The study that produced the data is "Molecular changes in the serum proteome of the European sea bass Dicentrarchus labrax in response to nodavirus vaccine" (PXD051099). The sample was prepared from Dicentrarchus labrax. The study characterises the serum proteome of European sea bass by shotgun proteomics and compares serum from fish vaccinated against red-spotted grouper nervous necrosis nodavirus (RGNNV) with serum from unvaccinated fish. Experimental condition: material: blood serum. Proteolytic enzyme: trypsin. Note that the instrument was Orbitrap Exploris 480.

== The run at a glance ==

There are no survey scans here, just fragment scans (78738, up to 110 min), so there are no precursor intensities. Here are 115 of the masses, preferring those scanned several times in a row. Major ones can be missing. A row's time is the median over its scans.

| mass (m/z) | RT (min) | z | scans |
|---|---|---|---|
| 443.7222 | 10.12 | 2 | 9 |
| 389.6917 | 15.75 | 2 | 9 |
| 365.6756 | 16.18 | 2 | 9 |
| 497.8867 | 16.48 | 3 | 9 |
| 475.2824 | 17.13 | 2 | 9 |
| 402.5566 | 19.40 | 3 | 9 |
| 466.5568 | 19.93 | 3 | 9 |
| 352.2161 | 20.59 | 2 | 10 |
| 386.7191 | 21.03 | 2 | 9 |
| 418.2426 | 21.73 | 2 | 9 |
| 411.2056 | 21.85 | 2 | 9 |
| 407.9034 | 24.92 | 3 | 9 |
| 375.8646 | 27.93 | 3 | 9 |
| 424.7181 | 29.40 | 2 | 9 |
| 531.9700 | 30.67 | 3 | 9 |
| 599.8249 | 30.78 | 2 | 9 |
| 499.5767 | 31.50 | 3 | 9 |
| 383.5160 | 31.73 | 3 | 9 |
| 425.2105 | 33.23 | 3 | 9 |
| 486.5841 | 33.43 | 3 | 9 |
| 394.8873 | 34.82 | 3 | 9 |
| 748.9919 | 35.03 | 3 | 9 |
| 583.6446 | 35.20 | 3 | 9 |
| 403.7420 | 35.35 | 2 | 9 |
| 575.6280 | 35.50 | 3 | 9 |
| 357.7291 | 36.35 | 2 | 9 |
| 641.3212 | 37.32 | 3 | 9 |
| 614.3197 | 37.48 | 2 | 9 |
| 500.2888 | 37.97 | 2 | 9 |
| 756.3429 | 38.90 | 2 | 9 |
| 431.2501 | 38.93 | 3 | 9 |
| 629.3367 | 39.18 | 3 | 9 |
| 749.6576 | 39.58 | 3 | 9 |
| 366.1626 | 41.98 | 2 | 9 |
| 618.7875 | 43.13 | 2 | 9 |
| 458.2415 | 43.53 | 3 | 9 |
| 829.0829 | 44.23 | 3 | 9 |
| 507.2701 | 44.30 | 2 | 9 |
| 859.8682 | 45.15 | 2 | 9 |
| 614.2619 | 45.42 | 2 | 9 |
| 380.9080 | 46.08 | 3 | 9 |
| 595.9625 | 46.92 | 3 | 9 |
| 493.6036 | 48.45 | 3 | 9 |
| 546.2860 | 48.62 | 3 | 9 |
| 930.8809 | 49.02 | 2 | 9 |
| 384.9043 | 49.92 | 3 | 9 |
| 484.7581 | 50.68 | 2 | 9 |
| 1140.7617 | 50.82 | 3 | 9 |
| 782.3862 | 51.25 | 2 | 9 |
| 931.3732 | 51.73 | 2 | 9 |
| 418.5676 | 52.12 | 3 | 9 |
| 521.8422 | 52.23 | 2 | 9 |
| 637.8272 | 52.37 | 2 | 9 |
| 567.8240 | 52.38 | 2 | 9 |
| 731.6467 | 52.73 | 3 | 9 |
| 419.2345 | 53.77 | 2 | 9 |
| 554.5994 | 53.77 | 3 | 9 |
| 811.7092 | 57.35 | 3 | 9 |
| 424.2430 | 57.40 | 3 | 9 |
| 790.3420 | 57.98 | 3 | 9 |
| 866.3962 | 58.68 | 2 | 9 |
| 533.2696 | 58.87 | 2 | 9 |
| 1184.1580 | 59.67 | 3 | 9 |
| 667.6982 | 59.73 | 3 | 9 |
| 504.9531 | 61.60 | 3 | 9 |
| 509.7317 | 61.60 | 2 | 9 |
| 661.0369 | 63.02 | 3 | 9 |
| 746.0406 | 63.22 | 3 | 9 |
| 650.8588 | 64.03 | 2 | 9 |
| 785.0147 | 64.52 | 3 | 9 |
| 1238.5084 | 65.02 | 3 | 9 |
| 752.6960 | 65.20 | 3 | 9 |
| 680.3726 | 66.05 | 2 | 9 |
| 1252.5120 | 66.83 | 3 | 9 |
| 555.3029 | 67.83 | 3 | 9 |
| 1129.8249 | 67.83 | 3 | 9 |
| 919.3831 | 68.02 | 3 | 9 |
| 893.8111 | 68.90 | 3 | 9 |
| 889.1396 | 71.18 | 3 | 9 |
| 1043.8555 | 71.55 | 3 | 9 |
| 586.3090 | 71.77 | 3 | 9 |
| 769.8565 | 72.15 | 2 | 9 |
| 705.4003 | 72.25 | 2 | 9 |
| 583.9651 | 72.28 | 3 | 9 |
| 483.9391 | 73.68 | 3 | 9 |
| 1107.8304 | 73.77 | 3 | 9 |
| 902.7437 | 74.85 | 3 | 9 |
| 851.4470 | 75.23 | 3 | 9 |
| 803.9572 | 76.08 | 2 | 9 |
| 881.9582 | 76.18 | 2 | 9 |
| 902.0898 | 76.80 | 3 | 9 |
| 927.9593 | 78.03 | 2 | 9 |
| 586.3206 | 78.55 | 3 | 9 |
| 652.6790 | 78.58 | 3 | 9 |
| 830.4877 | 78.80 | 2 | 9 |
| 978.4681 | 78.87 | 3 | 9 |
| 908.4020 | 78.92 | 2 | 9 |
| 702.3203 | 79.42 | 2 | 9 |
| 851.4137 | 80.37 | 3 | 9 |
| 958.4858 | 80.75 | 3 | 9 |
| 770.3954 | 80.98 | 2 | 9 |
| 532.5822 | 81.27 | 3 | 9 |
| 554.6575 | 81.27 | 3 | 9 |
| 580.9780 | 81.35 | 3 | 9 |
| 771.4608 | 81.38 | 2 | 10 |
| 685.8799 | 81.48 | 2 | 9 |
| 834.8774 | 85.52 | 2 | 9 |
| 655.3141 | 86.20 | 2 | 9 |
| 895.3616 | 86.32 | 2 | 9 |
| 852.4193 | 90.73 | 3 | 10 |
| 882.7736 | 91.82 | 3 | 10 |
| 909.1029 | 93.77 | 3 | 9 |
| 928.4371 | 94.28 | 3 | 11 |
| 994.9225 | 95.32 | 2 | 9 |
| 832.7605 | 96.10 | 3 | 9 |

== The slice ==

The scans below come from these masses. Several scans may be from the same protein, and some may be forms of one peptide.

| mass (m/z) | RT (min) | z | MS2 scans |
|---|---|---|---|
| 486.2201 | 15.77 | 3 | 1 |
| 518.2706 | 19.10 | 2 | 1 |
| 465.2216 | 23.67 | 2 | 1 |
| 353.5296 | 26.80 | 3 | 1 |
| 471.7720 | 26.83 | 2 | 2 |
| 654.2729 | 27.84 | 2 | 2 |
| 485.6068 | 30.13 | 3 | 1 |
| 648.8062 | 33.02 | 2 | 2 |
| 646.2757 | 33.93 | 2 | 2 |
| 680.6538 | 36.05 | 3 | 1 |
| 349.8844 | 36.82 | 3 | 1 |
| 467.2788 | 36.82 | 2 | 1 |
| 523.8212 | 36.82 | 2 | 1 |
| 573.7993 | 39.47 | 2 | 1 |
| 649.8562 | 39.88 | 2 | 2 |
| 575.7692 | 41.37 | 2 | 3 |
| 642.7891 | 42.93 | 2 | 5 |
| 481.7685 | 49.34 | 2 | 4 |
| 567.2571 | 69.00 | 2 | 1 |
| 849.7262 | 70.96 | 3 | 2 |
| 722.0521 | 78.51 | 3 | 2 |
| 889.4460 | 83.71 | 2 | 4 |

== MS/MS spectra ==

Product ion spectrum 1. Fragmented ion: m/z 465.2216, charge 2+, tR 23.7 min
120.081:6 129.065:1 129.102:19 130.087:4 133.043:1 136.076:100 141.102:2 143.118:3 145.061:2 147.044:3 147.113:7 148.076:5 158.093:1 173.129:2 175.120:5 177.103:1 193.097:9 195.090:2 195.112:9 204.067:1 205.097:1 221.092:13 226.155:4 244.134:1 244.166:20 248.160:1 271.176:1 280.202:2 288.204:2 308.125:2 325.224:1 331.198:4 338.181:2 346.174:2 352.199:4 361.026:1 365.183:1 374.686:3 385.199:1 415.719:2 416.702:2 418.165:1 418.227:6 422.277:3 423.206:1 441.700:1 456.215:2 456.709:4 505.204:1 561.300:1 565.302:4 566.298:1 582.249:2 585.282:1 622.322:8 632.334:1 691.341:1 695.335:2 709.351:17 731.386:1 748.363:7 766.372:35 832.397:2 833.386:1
Sequences that fit:
* YGSGFSSPK | 0.99
Peak identities: 147.113: y1+, 244.166: y2+, 331.198: y3+, 418.227: y4+, 565.302: y5+, 622.322: y6+, 709.351: y7+, 766.372: y8+, 221.092: b2+, 308.125: b3+, 129.102: y1-H2O+, 130.087: y1-NH3+, 226.155: y2-H2O+, 691.341: y7-H2O+, 346.174: y7-H2O++, 748.363: y8-H2O+, 374.686: y8-H2O++, 193.097: a2+, 456.215: precursor-H2O++, 456.709: precursor-NH3++, 145.061: int GS, 177.103: int GF-CO, 205.097: int GF, 120.081: imm F, 136.076: imm Y

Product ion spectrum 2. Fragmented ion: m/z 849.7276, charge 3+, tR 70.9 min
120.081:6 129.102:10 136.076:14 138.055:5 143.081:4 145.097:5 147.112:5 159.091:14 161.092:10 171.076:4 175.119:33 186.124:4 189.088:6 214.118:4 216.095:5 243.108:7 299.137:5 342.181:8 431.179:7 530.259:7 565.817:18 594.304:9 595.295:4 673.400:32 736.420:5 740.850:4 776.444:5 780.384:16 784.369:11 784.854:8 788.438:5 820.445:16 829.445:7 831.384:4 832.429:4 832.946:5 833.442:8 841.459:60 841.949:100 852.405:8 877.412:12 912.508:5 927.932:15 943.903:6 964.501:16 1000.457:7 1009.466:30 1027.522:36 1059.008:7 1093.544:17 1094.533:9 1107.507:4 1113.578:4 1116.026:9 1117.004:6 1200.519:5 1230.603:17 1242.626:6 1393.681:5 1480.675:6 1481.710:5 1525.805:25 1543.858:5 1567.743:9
Sequences that fit:
* TSQNVYTWSSYHELAWYQQR | 0.99
Peak identities: 175.119: y1+, 594.304: y4+, 780.384: y5+, 964.501: y7+, 1093.544: y8+, 1230.603: y9+, 1393.681: y10+, 740.850: y11++, 1567.743: y12+, 784.369: y12++, 877.412: y13++, 927.932: y14++, 1009.466: y15++, 1059.008: y16++, 1116.026: y17++, 189.088: b2+, 530.259: b5+, 1000.457: y15-H2O++, 1107.507: y17-NH3++, 171.076: b2-H2O+, 299.137: b3-H2O+, 161.092: a2+, 342.181: int QNV, 136.076: imm Y, 159.091: imm W

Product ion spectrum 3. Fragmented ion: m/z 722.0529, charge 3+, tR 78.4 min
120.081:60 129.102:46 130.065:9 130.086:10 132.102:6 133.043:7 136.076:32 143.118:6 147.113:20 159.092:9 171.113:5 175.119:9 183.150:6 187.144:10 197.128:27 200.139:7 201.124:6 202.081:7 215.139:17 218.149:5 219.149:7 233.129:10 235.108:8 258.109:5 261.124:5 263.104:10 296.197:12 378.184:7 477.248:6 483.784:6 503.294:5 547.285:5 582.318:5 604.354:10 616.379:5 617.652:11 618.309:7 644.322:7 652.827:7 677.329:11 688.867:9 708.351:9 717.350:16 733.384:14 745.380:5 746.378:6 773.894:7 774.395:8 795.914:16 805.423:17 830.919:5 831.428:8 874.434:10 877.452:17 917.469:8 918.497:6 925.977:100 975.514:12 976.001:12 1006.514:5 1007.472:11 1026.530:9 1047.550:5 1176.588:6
Sequences that fit:
* LTVPYVDRLTC(cam)LESTQLR | 0.98
Peak identities: 175.119: y1+, 733.384: y6+, 1006.514: y8+, 688.867: y11++, 746.378: y12++, 795.914: y13++, 877.452: y14++, 925.977: y15++, 617.652: y15+++, 975.514: y16++, 215.139: b2+, 917.469: y15-NH3++, 197.128: b2-H2O+, 296.197: b3-H2O+, 187.144: a2+, 133.043: imm C(cam), 136.076: imm Y

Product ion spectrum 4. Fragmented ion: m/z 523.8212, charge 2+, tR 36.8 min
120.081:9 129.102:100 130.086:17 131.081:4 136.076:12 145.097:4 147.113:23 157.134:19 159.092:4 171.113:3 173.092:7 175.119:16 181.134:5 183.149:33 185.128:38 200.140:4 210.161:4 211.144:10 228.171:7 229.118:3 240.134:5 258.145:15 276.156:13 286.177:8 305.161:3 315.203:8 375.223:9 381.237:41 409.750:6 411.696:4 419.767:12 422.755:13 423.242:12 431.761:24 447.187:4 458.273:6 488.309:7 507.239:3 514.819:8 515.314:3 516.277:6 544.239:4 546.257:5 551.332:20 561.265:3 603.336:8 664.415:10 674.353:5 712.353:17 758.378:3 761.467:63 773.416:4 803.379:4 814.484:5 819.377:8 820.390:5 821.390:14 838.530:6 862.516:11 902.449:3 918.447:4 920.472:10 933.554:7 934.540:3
Sequences that fit:
* LATPIKFTR | 0.99
Peak identities: 175.119: y1+, 551.332: y4+, 664.415: y5+, 761.467: y6+, 381.237: y6++, 862.516: y7+, 431.761: y7++, 933.554: y8+, 185.128: b2+, 286.177: b3+, 422.755: y7-H2O++, 458.273: y8-H2O++, 157.134: a2+, 514.819: precursor-H2O++, 515.314: precursor-NH3++, 145.097: int AT-CO, 173.092: int AT, 183.149: int PI-CO, 211.144: int PI, 120.081: imm F

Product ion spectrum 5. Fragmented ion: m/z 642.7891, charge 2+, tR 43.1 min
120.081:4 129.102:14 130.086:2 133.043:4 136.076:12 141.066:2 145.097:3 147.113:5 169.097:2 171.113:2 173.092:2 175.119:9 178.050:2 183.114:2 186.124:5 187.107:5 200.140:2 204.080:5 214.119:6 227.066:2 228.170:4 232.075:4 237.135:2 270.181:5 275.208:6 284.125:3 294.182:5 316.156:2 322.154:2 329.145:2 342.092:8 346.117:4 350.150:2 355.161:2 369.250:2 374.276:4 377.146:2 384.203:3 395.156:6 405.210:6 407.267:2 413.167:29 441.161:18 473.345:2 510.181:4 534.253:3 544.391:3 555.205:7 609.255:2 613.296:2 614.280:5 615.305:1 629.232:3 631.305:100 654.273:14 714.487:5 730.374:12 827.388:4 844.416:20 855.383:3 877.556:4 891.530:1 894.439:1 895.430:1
Sequences that fit: unknown

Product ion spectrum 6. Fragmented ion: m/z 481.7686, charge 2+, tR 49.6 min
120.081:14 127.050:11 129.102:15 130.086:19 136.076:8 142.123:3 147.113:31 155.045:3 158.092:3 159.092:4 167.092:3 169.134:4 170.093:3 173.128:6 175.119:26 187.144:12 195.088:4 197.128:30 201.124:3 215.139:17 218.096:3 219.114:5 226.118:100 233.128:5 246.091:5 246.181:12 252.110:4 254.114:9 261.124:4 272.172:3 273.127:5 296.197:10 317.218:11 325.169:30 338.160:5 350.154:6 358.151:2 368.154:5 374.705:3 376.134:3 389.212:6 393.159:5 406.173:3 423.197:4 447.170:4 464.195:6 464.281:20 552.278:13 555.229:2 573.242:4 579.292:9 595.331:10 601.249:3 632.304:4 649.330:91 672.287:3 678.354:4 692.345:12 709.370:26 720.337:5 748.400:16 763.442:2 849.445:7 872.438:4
Compared with scan 3, the neutral mass is about 1201.61 Da lighter. Recurring here: scan 3's b2+ and y1+. Moved by the same mass, divided by the ion's charge: scan 3's y15++ to 325.169 (y5++ here), y16++ to 374.705 (y6++ here).
Sequences that fit:
* LTVPYVDR | 0.99
Peak identities: 175.119: y1+, 389.212: y3+, 552.278: y4+, 649.330: y5+, 325.169: y5++, 748.400: y6+, 374.705: y6++, 849.445: y7+, 215.139: b2+, 158.092: y1-NH3+, 632.304: y5-NH3+, 197.128: b2-H2O+, 296.197: b3-H2O+, 187.144: a2+, 136.076: imm Y

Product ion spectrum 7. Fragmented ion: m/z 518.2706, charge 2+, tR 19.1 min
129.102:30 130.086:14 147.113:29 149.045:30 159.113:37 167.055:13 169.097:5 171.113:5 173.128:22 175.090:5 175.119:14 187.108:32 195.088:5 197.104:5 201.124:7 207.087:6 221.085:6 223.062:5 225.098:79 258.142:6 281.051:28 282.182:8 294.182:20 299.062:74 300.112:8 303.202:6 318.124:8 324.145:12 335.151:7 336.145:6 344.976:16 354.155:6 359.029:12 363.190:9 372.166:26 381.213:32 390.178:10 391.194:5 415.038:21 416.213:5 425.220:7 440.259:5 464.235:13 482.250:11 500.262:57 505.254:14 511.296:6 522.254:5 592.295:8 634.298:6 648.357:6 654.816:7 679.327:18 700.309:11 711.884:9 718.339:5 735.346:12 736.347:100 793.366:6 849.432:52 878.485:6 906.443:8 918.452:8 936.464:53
Sequences that fit:
* VSLGSQTSEK | 0.99
Peak identities: 147.113: y1+, 363.190: y3+, 464.235: y4+, 592.295: y5+, 679.327: y6+, 736.347: y7+, 849.432: y8+, 425.220: y8++, 936.464: y9+, 187.108: b2+, 129.102: y1-H2O+, 130.086: y1-NH3+, 258.142: y2-H2O+, 718.339: y7-H2O+, 416.213: y8-H2O++, 918.452: y9-H2O+, 169.097: b2-H2O+, 282.182: b3-H2O+, 159.113: a2+

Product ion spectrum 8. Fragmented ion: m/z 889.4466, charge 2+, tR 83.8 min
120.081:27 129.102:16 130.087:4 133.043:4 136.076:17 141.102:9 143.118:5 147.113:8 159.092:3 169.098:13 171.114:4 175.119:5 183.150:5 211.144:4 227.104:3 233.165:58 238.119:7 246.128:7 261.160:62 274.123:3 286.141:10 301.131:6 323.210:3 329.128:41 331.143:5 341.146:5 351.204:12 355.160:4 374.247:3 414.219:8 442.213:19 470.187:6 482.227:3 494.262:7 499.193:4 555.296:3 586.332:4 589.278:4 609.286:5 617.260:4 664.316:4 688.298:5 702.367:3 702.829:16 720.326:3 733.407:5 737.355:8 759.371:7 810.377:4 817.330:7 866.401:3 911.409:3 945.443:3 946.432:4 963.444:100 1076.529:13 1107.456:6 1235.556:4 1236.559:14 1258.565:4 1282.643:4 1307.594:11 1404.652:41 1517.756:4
Sequences that fit:
* FILPAC(cam)IPEQDFAEK | 0.99
Peak identities: 147.113: y1+, 494.262: y4+, 609.286: y5+, 737.355: y6+, 963.444: y8+, 482.227: y8++, 1076.529: y9+, 1236.559: y10+, 1307.594: y11+, 1404.652: y12+, 702.829: y12++, 759.371: y13++, 261.160: b2+, 374.247: b3+, 702.367: b6+, 129.102: y1-H2O+, 130.087: y1-NH3+, 720.326: y6-NH3+, 945.443: y8-H2O+, 233.165: a2+, 141.102: int PA-CO, 169.098: int PA, 183.150: int LP-CO, 211.144: int LP, 227.104: int PE, 246.128: int C(cam)I-CO, 274.123: int C(cam)I, 329.128: int PAC(cam), 355.160: int PEQ, 442.213: int LPAC(cam), 470.187: int PEQD, 617.260: int PEQDF, 688.298: int PEQDFA, 120.081: imm F, 133.043: imm C(cam)

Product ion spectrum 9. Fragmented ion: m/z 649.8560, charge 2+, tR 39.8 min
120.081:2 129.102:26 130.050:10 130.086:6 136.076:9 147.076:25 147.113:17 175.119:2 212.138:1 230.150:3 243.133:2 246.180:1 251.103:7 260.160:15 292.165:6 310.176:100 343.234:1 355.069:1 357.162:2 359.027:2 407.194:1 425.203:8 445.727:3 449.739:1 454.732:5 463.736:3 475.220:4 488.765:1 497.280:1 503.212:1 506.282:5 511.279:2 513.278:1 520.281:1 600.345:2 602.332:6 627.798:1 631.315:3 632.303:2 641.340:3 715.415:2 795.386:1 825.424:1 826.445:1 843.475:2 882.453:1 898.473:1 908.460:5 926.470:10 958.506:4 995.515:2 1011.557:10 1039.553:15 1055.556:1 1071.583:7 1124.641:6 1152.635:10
Sequences that fit:
* LGEGRQPSTILQ | 0.99
Peak identities: 147.076: y1+, 260.160: y2+, 513.278: b5+, 641.340: b6+, 825.424: b8+, 926.470: b9+, 463.736: b9++, 1039.553: b10+, 520.281: b10++, 1152.635: b11+, 130.050: y1-NH3+, 243.133: y2-NH3+, 908.460: b9-H2O+, 454.732: b9-H2O++, 511.279: b10-H2O++, 898.473: a9+, 1011.557: a10+, 1124.641: a11+

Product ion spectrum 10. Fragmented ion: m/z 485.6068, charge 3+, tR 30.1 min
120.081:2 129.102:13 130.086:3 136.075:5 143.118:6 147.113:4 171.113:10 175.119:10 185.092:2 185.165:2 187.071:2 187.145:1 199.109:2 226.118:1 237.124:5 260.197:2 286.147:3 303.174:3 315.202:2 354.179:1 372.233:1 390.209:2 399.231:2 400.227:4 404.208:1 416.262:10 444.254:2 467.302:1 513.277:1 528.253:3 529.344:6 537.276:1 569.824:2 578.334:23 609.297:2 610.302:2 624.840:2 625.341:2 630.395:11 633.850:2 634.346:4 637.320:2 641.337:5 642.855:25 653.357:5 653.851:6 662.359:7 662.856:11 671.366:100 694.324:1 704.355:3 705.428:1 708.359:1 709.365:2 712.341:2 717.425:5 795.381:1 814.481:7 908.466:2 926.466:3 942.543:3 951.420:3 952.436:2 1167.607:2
Relative to scan 9, the neutral mass is about 156.10 Da heavier. The peaks in common include that scan's b5+, b6+ and b9+. Moved by the same mass: that scan's y1+ to 303.174 (y2+ here), y2+ to 416.262 (y3+ here).
Sequences that fit:
* LGEGRQPSTILQR | 0.99
Peak identities: 175.119: y1+, 303.174: y2+, 416.262: y3+, 529.344: y4+, 630.395: y5+, 717.425: y6+, 814.481: y7+, 942.543: y8+, 578.334: y10++, 642.855: y11++, 671.366: y12++, 171.113: b2+, 513.277: b5+, 641.337: b6+, 926.466: b9+, 399.231: y3-NH3+, 569.824: y10-NH3++, 633.850: y11-H2O++, 634.346: y11-NH3++, 662.359: y12-H2O++, 662.856: y12-NH3++, 404.208: b8-H2O++, 908.466: b9-H2O+, 143.118: a2+, 185.092: int PS, 187.071: int GE, 226.118: int QP

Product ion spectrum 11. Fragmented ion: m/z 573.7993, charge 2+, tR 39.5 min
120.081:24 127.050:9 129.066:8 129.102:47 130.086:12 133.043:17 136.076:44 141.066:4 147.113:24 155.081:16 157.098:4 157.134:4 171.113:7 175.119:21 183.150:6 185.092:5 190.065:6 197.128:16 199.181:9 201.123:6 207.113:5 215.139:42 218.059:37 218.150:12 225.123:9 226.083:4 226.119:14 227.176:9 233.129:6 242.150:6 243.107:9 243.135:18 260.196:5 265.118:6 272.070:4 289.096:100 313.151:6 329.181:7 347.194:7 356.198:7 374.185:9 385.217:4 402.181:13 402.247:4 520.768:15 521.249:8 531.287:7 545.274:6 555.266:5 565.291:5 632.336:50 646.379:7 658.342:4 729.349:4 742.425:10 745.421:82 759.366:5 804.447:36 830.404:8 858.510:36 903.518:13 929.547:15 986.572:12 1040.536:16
Sequences that fit:
* C(cam)GAIITENIR | 0.99
Peak identities: 175.119: y1+, 402.247: y3+, 531.287: y4+, 632.336: y5+, 745.421: y6+, 858.510: y7+, 929.547: y8+, 986.572: y9+, 218.059: b2+, 289.096: b3+, 402.181: b4+, 385.217: y3-NH3+, 133.043: a1+, 190.065: a2+, 374.185: a4+, 565.291: precursor-NH3++, 129.066: int GA, 197.128: int IT-H2O, 199.181: int II-CO, 215.139: int IT, 227.176: int II, 242.150: int GAI

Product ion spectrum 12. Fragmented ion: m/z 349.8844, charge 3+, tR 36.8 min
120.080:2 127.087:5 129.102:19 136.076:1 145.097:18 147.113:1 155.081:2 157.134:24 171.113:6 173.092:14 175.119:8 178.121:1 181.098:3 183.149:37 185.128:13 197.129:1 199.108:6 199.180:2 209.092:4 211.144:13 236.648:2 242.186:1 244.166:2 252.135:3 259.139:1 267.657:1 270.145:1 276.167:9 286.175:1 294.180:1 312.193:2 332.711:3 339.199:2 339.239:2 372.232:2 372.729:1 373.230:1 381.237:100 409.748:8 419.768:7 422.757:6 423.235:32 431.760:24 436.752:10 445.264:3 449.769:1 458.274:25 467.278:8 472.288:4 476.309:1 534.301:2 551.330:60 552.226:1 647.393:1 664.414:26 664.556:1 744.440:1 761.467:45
Sequences that fit:
* LATPIKFTR with an M+1 precursor | 0.99
Peak identities: 175.119: y1+, 276.167: y2+, 423.235: y3+, 551.330: y4+, 664.414: y5+, 332.711: y5++, 761.467: y6+, 381.237: y6++, 431.760: y7++, 467.278: y8++, 185.128: b2+, 286.175: b3+, 259.139: y2-NH3+, 534.301: y4-NH3+, 267.657: y4-NH3++, 647.393: y5-NH3+, 744.440: y6-NH3+, 372.232: y6-H2O++, 422.757: y7-H2O++, 458.274: y8-H2O++, 157.134: a2+, 145.097: int AT-CO, 155.081: int AT-H2O, 171.113: int TP-CO, 173.092: int AT, 181.098: int TP-H2O, 183.149: int PI-CO, 199.108: int TP, 211.144: int PI, 242.186: int IK, 252.135: int ATP-H2O, 270.145: int ATP, 294.180: int TPI-H2O, 312.193: int TPI, 339.239: int PIK, 120.080: imm F

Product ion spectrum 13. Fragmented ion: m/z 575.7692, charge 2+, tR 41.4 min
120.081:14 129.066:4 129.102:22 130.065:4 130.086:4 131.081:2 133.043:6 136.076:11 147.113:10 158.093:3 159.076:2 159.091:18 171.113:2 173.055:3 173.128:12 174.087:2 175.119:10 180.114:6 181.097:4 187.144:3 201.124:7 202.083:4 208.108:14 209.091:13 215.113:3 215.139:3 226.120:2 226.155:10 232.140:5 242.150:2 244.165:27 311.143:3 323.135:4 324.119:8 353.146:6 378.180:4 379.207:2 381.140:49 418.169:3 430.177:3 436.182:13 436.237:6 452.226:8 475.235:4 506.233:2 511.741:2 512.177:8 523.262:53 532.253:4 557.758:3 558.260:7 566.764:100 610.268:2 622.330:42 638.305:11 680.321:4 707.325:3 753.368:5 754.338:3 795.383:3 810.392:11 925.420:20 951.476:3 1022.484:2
Sequences that fit:
* QPDGMVSGFGR | 0.99
Peak identities: 175.119: y1+, 232.140: y2+, 379.207: y3+, 523.262: y5+, 622.330: y6+, 753.368: y7+, 810.392: y8+, 925.420: y9+, 1022.484: y10+, 511.741: y10++, 226.120: b2+, 158.093: y1-NH3+, 215.113: y2-NH3+, 506.233: y5-NH3+, 208.108: b2-H2O+, 209.091: b2-NH3+, 323.135: b3-H2O+, 324.119: b3-NH3+, 381.140: b4-NH3+, 512.177: b5-NH3+, 610.268: b6-H2O+, 566.764: precursor-H2O++, 173.055: int DG, 120.081: imm F

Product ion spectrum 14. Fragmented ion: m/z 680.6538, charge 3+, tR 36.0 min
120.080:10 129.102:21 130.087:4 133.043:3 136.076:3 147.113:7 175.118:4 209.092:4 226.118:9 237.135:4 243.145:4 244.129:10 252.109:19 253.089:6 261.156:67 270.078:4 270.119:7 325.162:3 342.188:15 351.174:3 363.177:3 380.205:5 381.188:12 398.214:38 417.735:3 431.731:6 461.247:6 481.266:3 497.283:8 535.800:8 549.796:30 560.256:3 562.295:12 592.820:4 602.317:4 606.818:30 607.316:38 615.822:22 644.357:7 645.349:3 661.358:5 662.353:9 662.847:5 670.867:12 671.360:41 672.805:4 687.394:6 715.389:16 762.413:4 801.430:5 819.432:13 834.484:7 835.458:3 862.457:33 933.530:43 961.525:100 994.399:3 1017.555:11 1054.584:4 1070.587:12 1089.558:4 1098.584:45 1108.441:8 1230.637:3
Sequences that fit:
* KGETATMDC(cam)NLGTVTGSAAR | 0.90
Peak identities: 175.118: y1+, 461.247: y5+, 562.295: y6+, 661.358: y7+, 762.413: y8+, 819.432: y9+, 244.129: b5++, 994.399: b9+, 1108.441: b10+, 801.430: y9-H2O+, 133.043: imm C(cam)

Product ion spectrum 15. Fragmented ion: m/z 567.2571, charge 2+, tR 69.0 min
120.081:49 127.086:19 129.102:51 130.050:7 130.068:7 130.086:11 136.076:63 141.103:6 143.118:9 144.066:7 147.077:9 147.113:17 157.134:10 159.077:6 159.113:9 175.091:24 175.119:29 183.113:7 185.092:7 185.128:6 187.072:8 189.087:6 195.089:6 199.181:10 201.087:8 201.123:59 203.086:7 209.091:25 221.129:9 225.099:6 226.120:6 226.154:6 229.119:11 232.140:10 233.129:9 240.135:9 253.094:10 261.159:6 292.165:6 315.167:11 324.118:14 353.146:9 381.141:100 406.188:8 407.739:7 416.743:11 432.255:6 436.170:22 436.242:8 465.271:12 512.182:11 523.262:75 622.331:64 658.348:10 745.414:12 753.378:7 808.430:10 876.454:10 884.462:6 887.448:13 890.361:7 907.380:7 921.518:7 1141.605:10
Relative to scan 13, this peptide measures about 17.02 Da lighter. Shared peaks include that scan's y1+, y2+, y5+, y6+ and y7+. Moved by the same mass: that scan's b2+ to 209.091.
Sequences that fit:
* (pyro)-QPDGMVSGFGR | 0.99
Peak identities: 175.119: y1+, 232.140: y2+, 523.262: y5+, 622.331: y6+, 753.378: y7+, 209.091: b2+, 324.118: b3+, 381.141: b4+, 512.182: b5+, 353.146: a4+, 120.081: imm F

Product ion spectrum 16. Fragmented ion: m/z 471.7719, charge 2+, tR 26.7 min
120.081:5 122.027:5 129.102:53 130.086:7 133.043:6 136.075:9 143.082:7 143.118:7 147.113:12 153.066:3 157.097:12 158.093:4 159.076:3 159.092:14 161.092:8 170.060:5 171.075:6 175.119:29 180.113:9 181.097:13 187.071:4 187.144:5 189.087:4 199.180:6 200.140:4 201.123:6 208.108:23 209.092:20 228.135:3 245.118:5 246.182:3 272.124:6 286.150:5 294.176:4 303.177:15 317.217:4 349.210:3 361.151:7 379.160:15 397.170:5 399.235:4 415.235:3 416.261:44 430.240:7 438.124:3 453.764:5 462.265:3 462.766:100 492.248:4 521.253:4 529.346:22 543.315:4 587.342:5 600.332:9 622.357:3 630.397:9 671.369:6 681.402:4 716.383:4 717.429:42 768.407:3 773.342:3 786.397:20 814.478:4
Relative to scan 10, this peptide measures about 512.27 Da lighter. Shared peaks include scan 10's y1+, y2+, y3+, y4+, y5+, y6+ and y7+.
Sequences that fit:
* QPSTILQR | 0.99
Peak identities: 175.119: y1+, 303.177: y2+, 416.261: y3+, 529.346: y4+, 630.397: y5+, 717.429: y6+, 814.478: y7+, 158.093: y1-NH3+, 286.150: y2-NH3+, 399.235: y3-NH3+, 208.108: b2-H2O+, 209.092: b2-NH3+, 397.170: b4-NH3+, 622.357: b6-H2O+, 462.766: precursor-H2O++, 161.092: int ST-CO, 171.075: int ST-H2O, 189.087: int ST
Probably co-isolated: GVDAGPEGLK (2+), giving 147.113: y1+, 157.097: b2+, 272.124: b3+, 317.217: y3+, 543.315: y5+, 600.332: y6+, 671.369: y7+, 786.397: y8+

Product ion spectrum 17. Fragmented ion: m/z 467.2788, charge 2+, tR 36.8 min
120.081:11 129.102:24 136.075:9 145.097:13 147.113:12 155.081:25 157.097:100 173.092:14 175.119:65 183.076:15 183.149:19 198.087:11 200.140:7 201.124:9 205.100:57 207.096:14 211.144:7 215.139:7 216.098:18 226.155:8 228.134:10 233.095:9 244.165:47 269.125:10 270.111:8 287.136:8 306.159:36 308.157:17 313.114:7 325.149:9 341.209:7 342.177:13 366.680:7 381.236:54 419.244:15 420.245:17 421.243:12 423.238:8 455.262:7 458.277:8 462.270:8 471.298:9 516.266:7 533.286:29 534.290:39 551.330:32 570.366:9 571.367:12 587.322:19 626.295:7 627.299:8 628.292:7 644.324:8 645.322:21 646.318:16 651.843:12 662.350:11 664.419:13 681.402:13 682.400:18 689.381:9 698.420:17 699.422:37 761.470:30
Compared with scan 4, the neutral mass is about 113.08 Da lighter. Shared peaks include that scan's y1+, y4+, y5+, y6+ and y6++. Moved by the same mass: that scan's b3+ to 173.092 (b2+ here).
Sequences that fit:
* ATPIKFTR | 0.99
Peak identities: 175.119: y1+, 423.238: y3+, 551.330: y4+, 664.419: y5+, 761.470: y6+, 381.236: y6++, 173.092: b2+, 155.081: b2-H2O+, 145.097: a2+, 458.277: precursor-H2O++, 120.081: imm F

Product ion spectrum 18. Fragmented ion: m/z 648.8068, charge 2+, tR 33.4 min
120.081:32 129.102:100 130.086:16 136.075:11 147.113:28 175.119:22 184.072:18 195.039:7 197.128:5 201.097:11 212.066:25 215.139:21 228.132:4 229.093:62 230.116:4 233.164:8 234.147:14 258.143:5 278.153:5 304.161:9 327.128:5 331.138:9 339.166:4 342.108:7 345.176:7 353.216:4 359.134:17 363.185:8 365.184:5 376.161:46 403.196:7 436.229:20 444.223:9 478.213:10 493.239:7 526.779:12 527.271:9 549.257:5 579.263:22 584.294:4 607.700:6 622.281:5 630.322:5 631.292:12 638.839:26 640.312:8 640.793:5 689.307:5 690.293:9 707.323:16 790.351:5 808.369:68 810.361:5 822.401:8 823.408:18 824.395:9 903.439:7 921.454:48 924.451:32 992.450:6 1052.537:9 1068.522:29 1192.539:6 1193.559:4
Sequences that fit: not identified

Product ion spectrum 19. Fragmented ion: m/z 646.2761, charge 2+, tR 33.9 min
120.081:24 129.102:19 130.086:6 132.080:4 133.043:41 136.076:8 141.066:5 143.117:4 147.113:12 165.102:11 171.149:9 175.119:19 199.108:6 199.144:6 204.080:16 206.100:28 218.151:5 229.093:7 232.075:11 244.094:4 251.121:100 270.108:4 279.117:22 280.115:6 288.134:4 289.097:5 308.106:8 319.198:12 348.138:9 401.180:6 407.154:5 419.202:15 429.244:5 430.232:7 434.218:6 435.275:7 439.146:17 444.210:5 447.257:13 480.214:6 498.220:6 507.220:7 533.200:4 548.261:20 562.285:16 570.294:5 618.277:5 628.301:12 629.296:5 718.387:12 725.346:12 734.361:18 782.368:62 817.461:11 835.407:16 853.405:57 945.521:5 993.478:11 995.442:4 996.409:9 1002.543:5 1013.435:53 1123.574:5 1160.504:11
Sequences that fit:
* MFC(cam)AGYDQTAK | 0.99
Peak identities: 147.113: y1+, 218.151: y2+, 319.198: y3+, 447.257: y4+, 562.285: y5+, 725.346: y6+, 782.368: y7+, 853.405: y8+, 1013.435: y9+, 507.220: y9++, 1160.504: y10+, 279.117: b2+, 439.146: b3+, 129.102: y1-H2O+, 130.086: y1-NH3+, 429.244: y4-H2O+, 430.232: y4-NH3+, 996.409: y9-NH3+, 498.220: y9-H2O++, 251.121: a2+, 204.080: int C(cam)A-CO, 232.075: int C(cam)A, 244.094: int DQ, 289.097: int C(cam)AG, 308.106: int FC(cam), 407.154: int YDQ, 120.081: imm F, 133.043: imm C(cam), 136.076: imm Y

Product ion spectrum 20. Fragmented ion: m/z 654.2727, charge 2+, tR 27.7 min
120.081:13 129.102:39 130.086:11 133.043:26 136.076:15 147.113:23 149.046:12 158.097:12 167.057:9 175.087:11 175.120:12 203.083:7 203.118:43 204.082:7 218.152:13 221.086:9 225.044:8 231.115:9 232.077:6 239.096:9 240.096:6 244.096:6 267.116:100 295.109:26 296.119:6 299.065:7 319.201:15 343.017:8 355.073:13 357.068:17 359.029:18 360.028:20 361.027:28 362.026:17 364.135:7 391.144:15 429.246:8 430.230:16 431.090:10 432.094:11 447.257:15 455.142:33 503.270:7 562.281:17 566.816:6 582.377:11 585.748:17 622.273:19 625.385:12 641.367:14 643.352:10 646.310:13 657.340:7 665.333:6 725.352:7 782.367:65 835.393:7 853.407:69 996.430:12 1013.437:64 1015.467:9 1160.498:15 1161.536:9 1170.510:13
Relative to scan 19, the neutral mass is about 15.99 Da heavier. Recurring here: scan 19's y3+, y4+, y5+, y6+, y7+, y8+, y9+ and y10+. Shifted by that mass: scan 19's b2+ to 295.109, b3+ to 455.142.
Sequences that fit:
* M(ox)FC(cam)AGYDQTAK | 0.99
Peak identities: 147.113: y1+, 218.152: y2+, 319.201: y3+, 447.257: y4+, 562.281: y5+, 725.352: y6+, 782.367: y7+, 853.407: y8+, 1013.437: y9+, 1160.498: y10+, 295.109: b2+, 455.142: b3+, 129.102: y1-H2O+, 130.086: y1-NH3+, 429.246: y4-H2O+, 430.230: y4-NH3+, 835.393: y8-H2O+, 231.115: b2-CH4SO+, 391.144: b3-CH4SO+, 267.116: a2+, 622.273: precursor-CH4SO++, 204.082: int C(cam)A-CO, 232.077: int C(cam)A, 120.081: imm F, 133.043: imm C(cam), 136.076: imm Y

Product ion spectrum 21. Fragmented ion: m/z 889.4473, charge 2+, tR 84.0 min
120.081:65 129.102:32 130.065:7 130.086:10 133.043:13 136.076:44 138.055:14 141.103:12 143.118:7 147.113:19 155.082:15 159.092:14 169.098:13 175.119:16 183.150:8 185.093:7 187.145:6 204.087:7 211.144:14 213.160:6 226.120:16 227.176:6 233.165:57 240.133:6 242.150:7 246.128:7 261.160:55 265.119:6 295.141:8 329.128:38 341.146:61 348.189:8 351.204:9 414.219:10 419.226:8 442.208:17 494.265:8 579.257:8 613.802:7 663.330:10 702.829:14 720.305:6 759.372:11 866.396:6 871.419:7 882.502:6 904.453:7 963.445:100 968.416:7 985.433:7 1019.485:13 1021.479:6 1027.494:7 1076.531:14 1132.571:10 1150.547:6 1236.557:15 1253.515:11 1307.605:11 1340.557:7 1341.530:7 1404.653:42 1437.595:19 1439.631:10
Same precursor as scan 8 and at about the same time. Shared peaks include scan 8's y4+, y8+, y9+, y10+, y11+, y12+, y12++ and y13++.
Sequences that fit:
* FILPAC(cam)IPEQDFAEK | 0.99
Peak identities: 147.113: y1+, 494.265: y4+, 866.396: y7+, 963.445: y8+, 1076.531: y9+, 1236.557: y10+, 1307.605: y11+, 1404.653: y12+, 702.829: y12++, 759.372: y13++, 261.160: b2+, 129.102: y1-H2O+, 130.086: y1-NH3+, 233.165: a2+, 141.103: int PA-CO, 169.098: int PA, 183.150: int LP-CO, 211.144: int LP, 227.176: int IL, 329.128: int PAC(cam), 120.081: imm F, 133.043: imm C(cam)

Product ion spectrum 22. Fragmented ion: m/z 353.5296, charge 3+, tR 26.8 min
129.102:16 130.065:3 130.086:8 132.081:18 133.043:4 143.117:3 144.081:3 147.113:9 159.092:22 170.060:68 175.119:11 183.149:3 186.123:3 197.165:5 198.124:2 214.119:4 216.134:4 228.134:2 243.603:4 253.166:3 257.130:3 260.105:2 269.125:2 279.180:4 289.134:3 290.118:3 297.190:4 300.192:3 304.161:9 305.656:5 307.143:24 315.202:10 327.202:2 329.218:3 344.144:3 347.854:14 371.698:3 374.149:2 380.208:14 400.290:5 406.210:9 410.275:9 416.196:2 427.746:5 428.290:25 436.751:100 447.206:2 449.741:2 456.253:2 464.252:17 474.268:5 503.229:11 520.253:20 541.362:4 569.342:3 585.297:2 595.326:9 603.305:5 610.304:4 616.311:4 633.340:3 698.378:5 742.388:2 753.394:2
Sequences that fit:
* WIREGIER | 0.99
Peak identities: 175.119: y1+, 304.161: y2+, 474.268: y4+, 603.305: y5+, 380.208: y6++, 436.751: y7++, 456.253: y4-H2O+, 585.297: y5-H2O+, 742.388: y6-NH3+, 371.698: y6-NH3++, 427.746: y7-H2O++, 347.854: precursor-NH3+++, 159.092: imm W

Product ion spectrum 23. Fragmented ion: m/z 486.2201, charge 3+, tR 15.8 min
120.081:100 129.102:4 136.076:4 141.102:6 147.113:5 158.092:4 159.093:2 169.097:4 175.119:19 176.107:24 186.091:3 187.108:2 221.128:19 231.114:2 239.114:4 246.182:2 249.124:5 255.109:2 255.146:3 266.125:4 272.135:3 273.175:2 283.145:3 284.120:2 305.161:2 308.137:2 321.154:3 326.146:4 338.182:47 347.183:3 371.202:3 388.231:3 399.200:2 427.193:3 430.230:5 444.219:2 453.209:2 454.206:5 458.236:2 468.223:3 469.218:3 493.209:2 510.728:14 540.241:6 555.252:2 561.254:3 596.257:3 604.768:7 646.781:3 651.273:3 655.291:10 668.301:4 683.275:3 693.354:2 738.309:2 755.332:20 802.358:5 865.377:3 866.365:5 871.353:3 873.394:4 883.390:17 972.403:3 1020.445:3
Sequences that fit:
* FTSTHQSQSDYR | 0.99
Peak identities: 175.119: y1+, 338.182: y2+, 453.209: y3+, 540.241: y4+, 668.301: y5+, 755.332: y6+, 883.390: y7+, 1020.445: y8+, 510.728: y8++, 561.254: y9++, 604.768: y10++, 655.291: y11++, 249.124: b2+, 158.092: y1-NH3+, 321.154: y2-NH3+, 651.273: y5-NH3+, 738.309: y6-NH3+, 865.377: y7-H2O+, 866.365: y7-NH3+, 596.257: y10-NH3++, 646.781: y11-NH3++, 231.114: b2-H2O+, 221.128: a2+, 239.114: int TH, 266.125: int HQ, 308.137: int STH-H2O, 326.146: int STH, 427.193: int TSTH, 454.206: int STHQ, 120.081: imm F, 136.076: imm Y

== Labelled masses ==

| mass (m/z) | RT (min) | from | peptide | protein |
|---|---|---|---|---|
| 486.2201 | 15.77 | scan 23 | FTSTHQSQSDYR | a variant or close relative of Ig-like domain-containing protein (A0A8C4HLW1) |
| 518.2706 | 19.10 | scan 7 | VSLGSQTSEK | Ig-like domain-containing protein (A0A8C4HLW1) |
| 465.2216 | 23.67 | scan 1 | YGSGFSSPK | Ig-like domain-containing protein (A0A8C4HLW1) |
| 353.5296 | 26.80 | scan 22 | WIREGIER | coagulation factor Xa (A0A8C4HAE4) |
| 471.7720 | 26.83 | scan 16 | QPSTILQR | coagulation factor Xa (A0A8C4HAE4) |
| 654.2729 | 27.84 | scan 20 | M(ox)FC(cam)AGYDQTAK | coagulation factor Xa (A0A8C4HAE4) |
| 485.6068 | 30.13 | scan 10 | LGEGRQPSTILQR | coagulation factor Xa (A0A8C4HAE4) |
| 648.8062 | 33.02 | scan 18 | unassigned | - |
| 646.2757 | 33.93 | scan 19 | MFC(cam)AGYDQTAK | coagulation factor Xa (A0A8C4HAE4) |
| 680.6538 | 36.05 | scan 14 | KGETATMDC(cam)NLGTVTGSAAR | Ig-like domain-containing protein (A0A8C4HLW1) |
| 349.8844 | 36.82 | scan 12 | LATPIKFTR with an M+1 precursor | coagulation factor Xa (A0A8C4HAE4) |
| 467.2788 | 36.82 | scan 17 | ATPIKFTR | coagulation factor Xa (A0A8C4HAE4) |
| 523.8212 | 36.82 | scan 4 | LATPIKFTR | coagulation factor Xa (A0A8C4HAE4) |
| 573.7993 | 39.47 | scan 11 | C(cam)GAIITENIR | coagulation factor Xa (A0A8C4HAE4) |
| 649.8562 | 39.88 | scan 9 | LGEGRQPSTILQ | coagulation factor Xa (A0A8C4HAE4) |
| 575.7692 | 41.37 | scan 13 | QPDGMVSGFGR | coagulation factor Xa (A0A8C4HAE4) |
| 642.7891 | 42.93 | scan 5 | unassigned | - |
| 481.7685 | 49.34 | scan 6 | LTVPYVDR | coagulation factor Xa (A0A8C4HAE4) |
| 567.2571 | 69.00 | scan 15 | (pyro)-QPDGMVSGFGR | coagulation factor Xa (A0A8C4HAE4) |
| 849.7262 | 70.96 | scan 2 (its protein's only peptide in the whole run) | TSQNVYTWSSYHELAWYQQR | Ig-like domain-containing protein (A0A8C4DZ60) (rests on one peptide) |
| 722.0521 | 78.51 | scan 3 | LTVPYVDRLTC(cam)LESTQLR | coagulation factor Xa (A0A8C4HAE4) |
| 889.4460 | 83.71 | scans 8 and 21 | FILPAC(cam)IPEQDFAEK | coagulation factor Xa (A0A8C4HAE4) |

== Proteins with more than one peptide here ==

- Scans 1, 7, 14 and 23: 4 peptides of Ig-like domain-containing protein (A0A8C4HLW1) or of its close relatives.
- Scans 3, 4, 6, 8, 9, 10, 11, 12, 13, 15, 16, 17, 19, 20, 21 and 22: 12 peptides of coagulation factor Xa (A0A8C4HAE4). These scans cover residues 170-179, 328-351, 356-397, 402-412 and 461-468 of its 491 residues.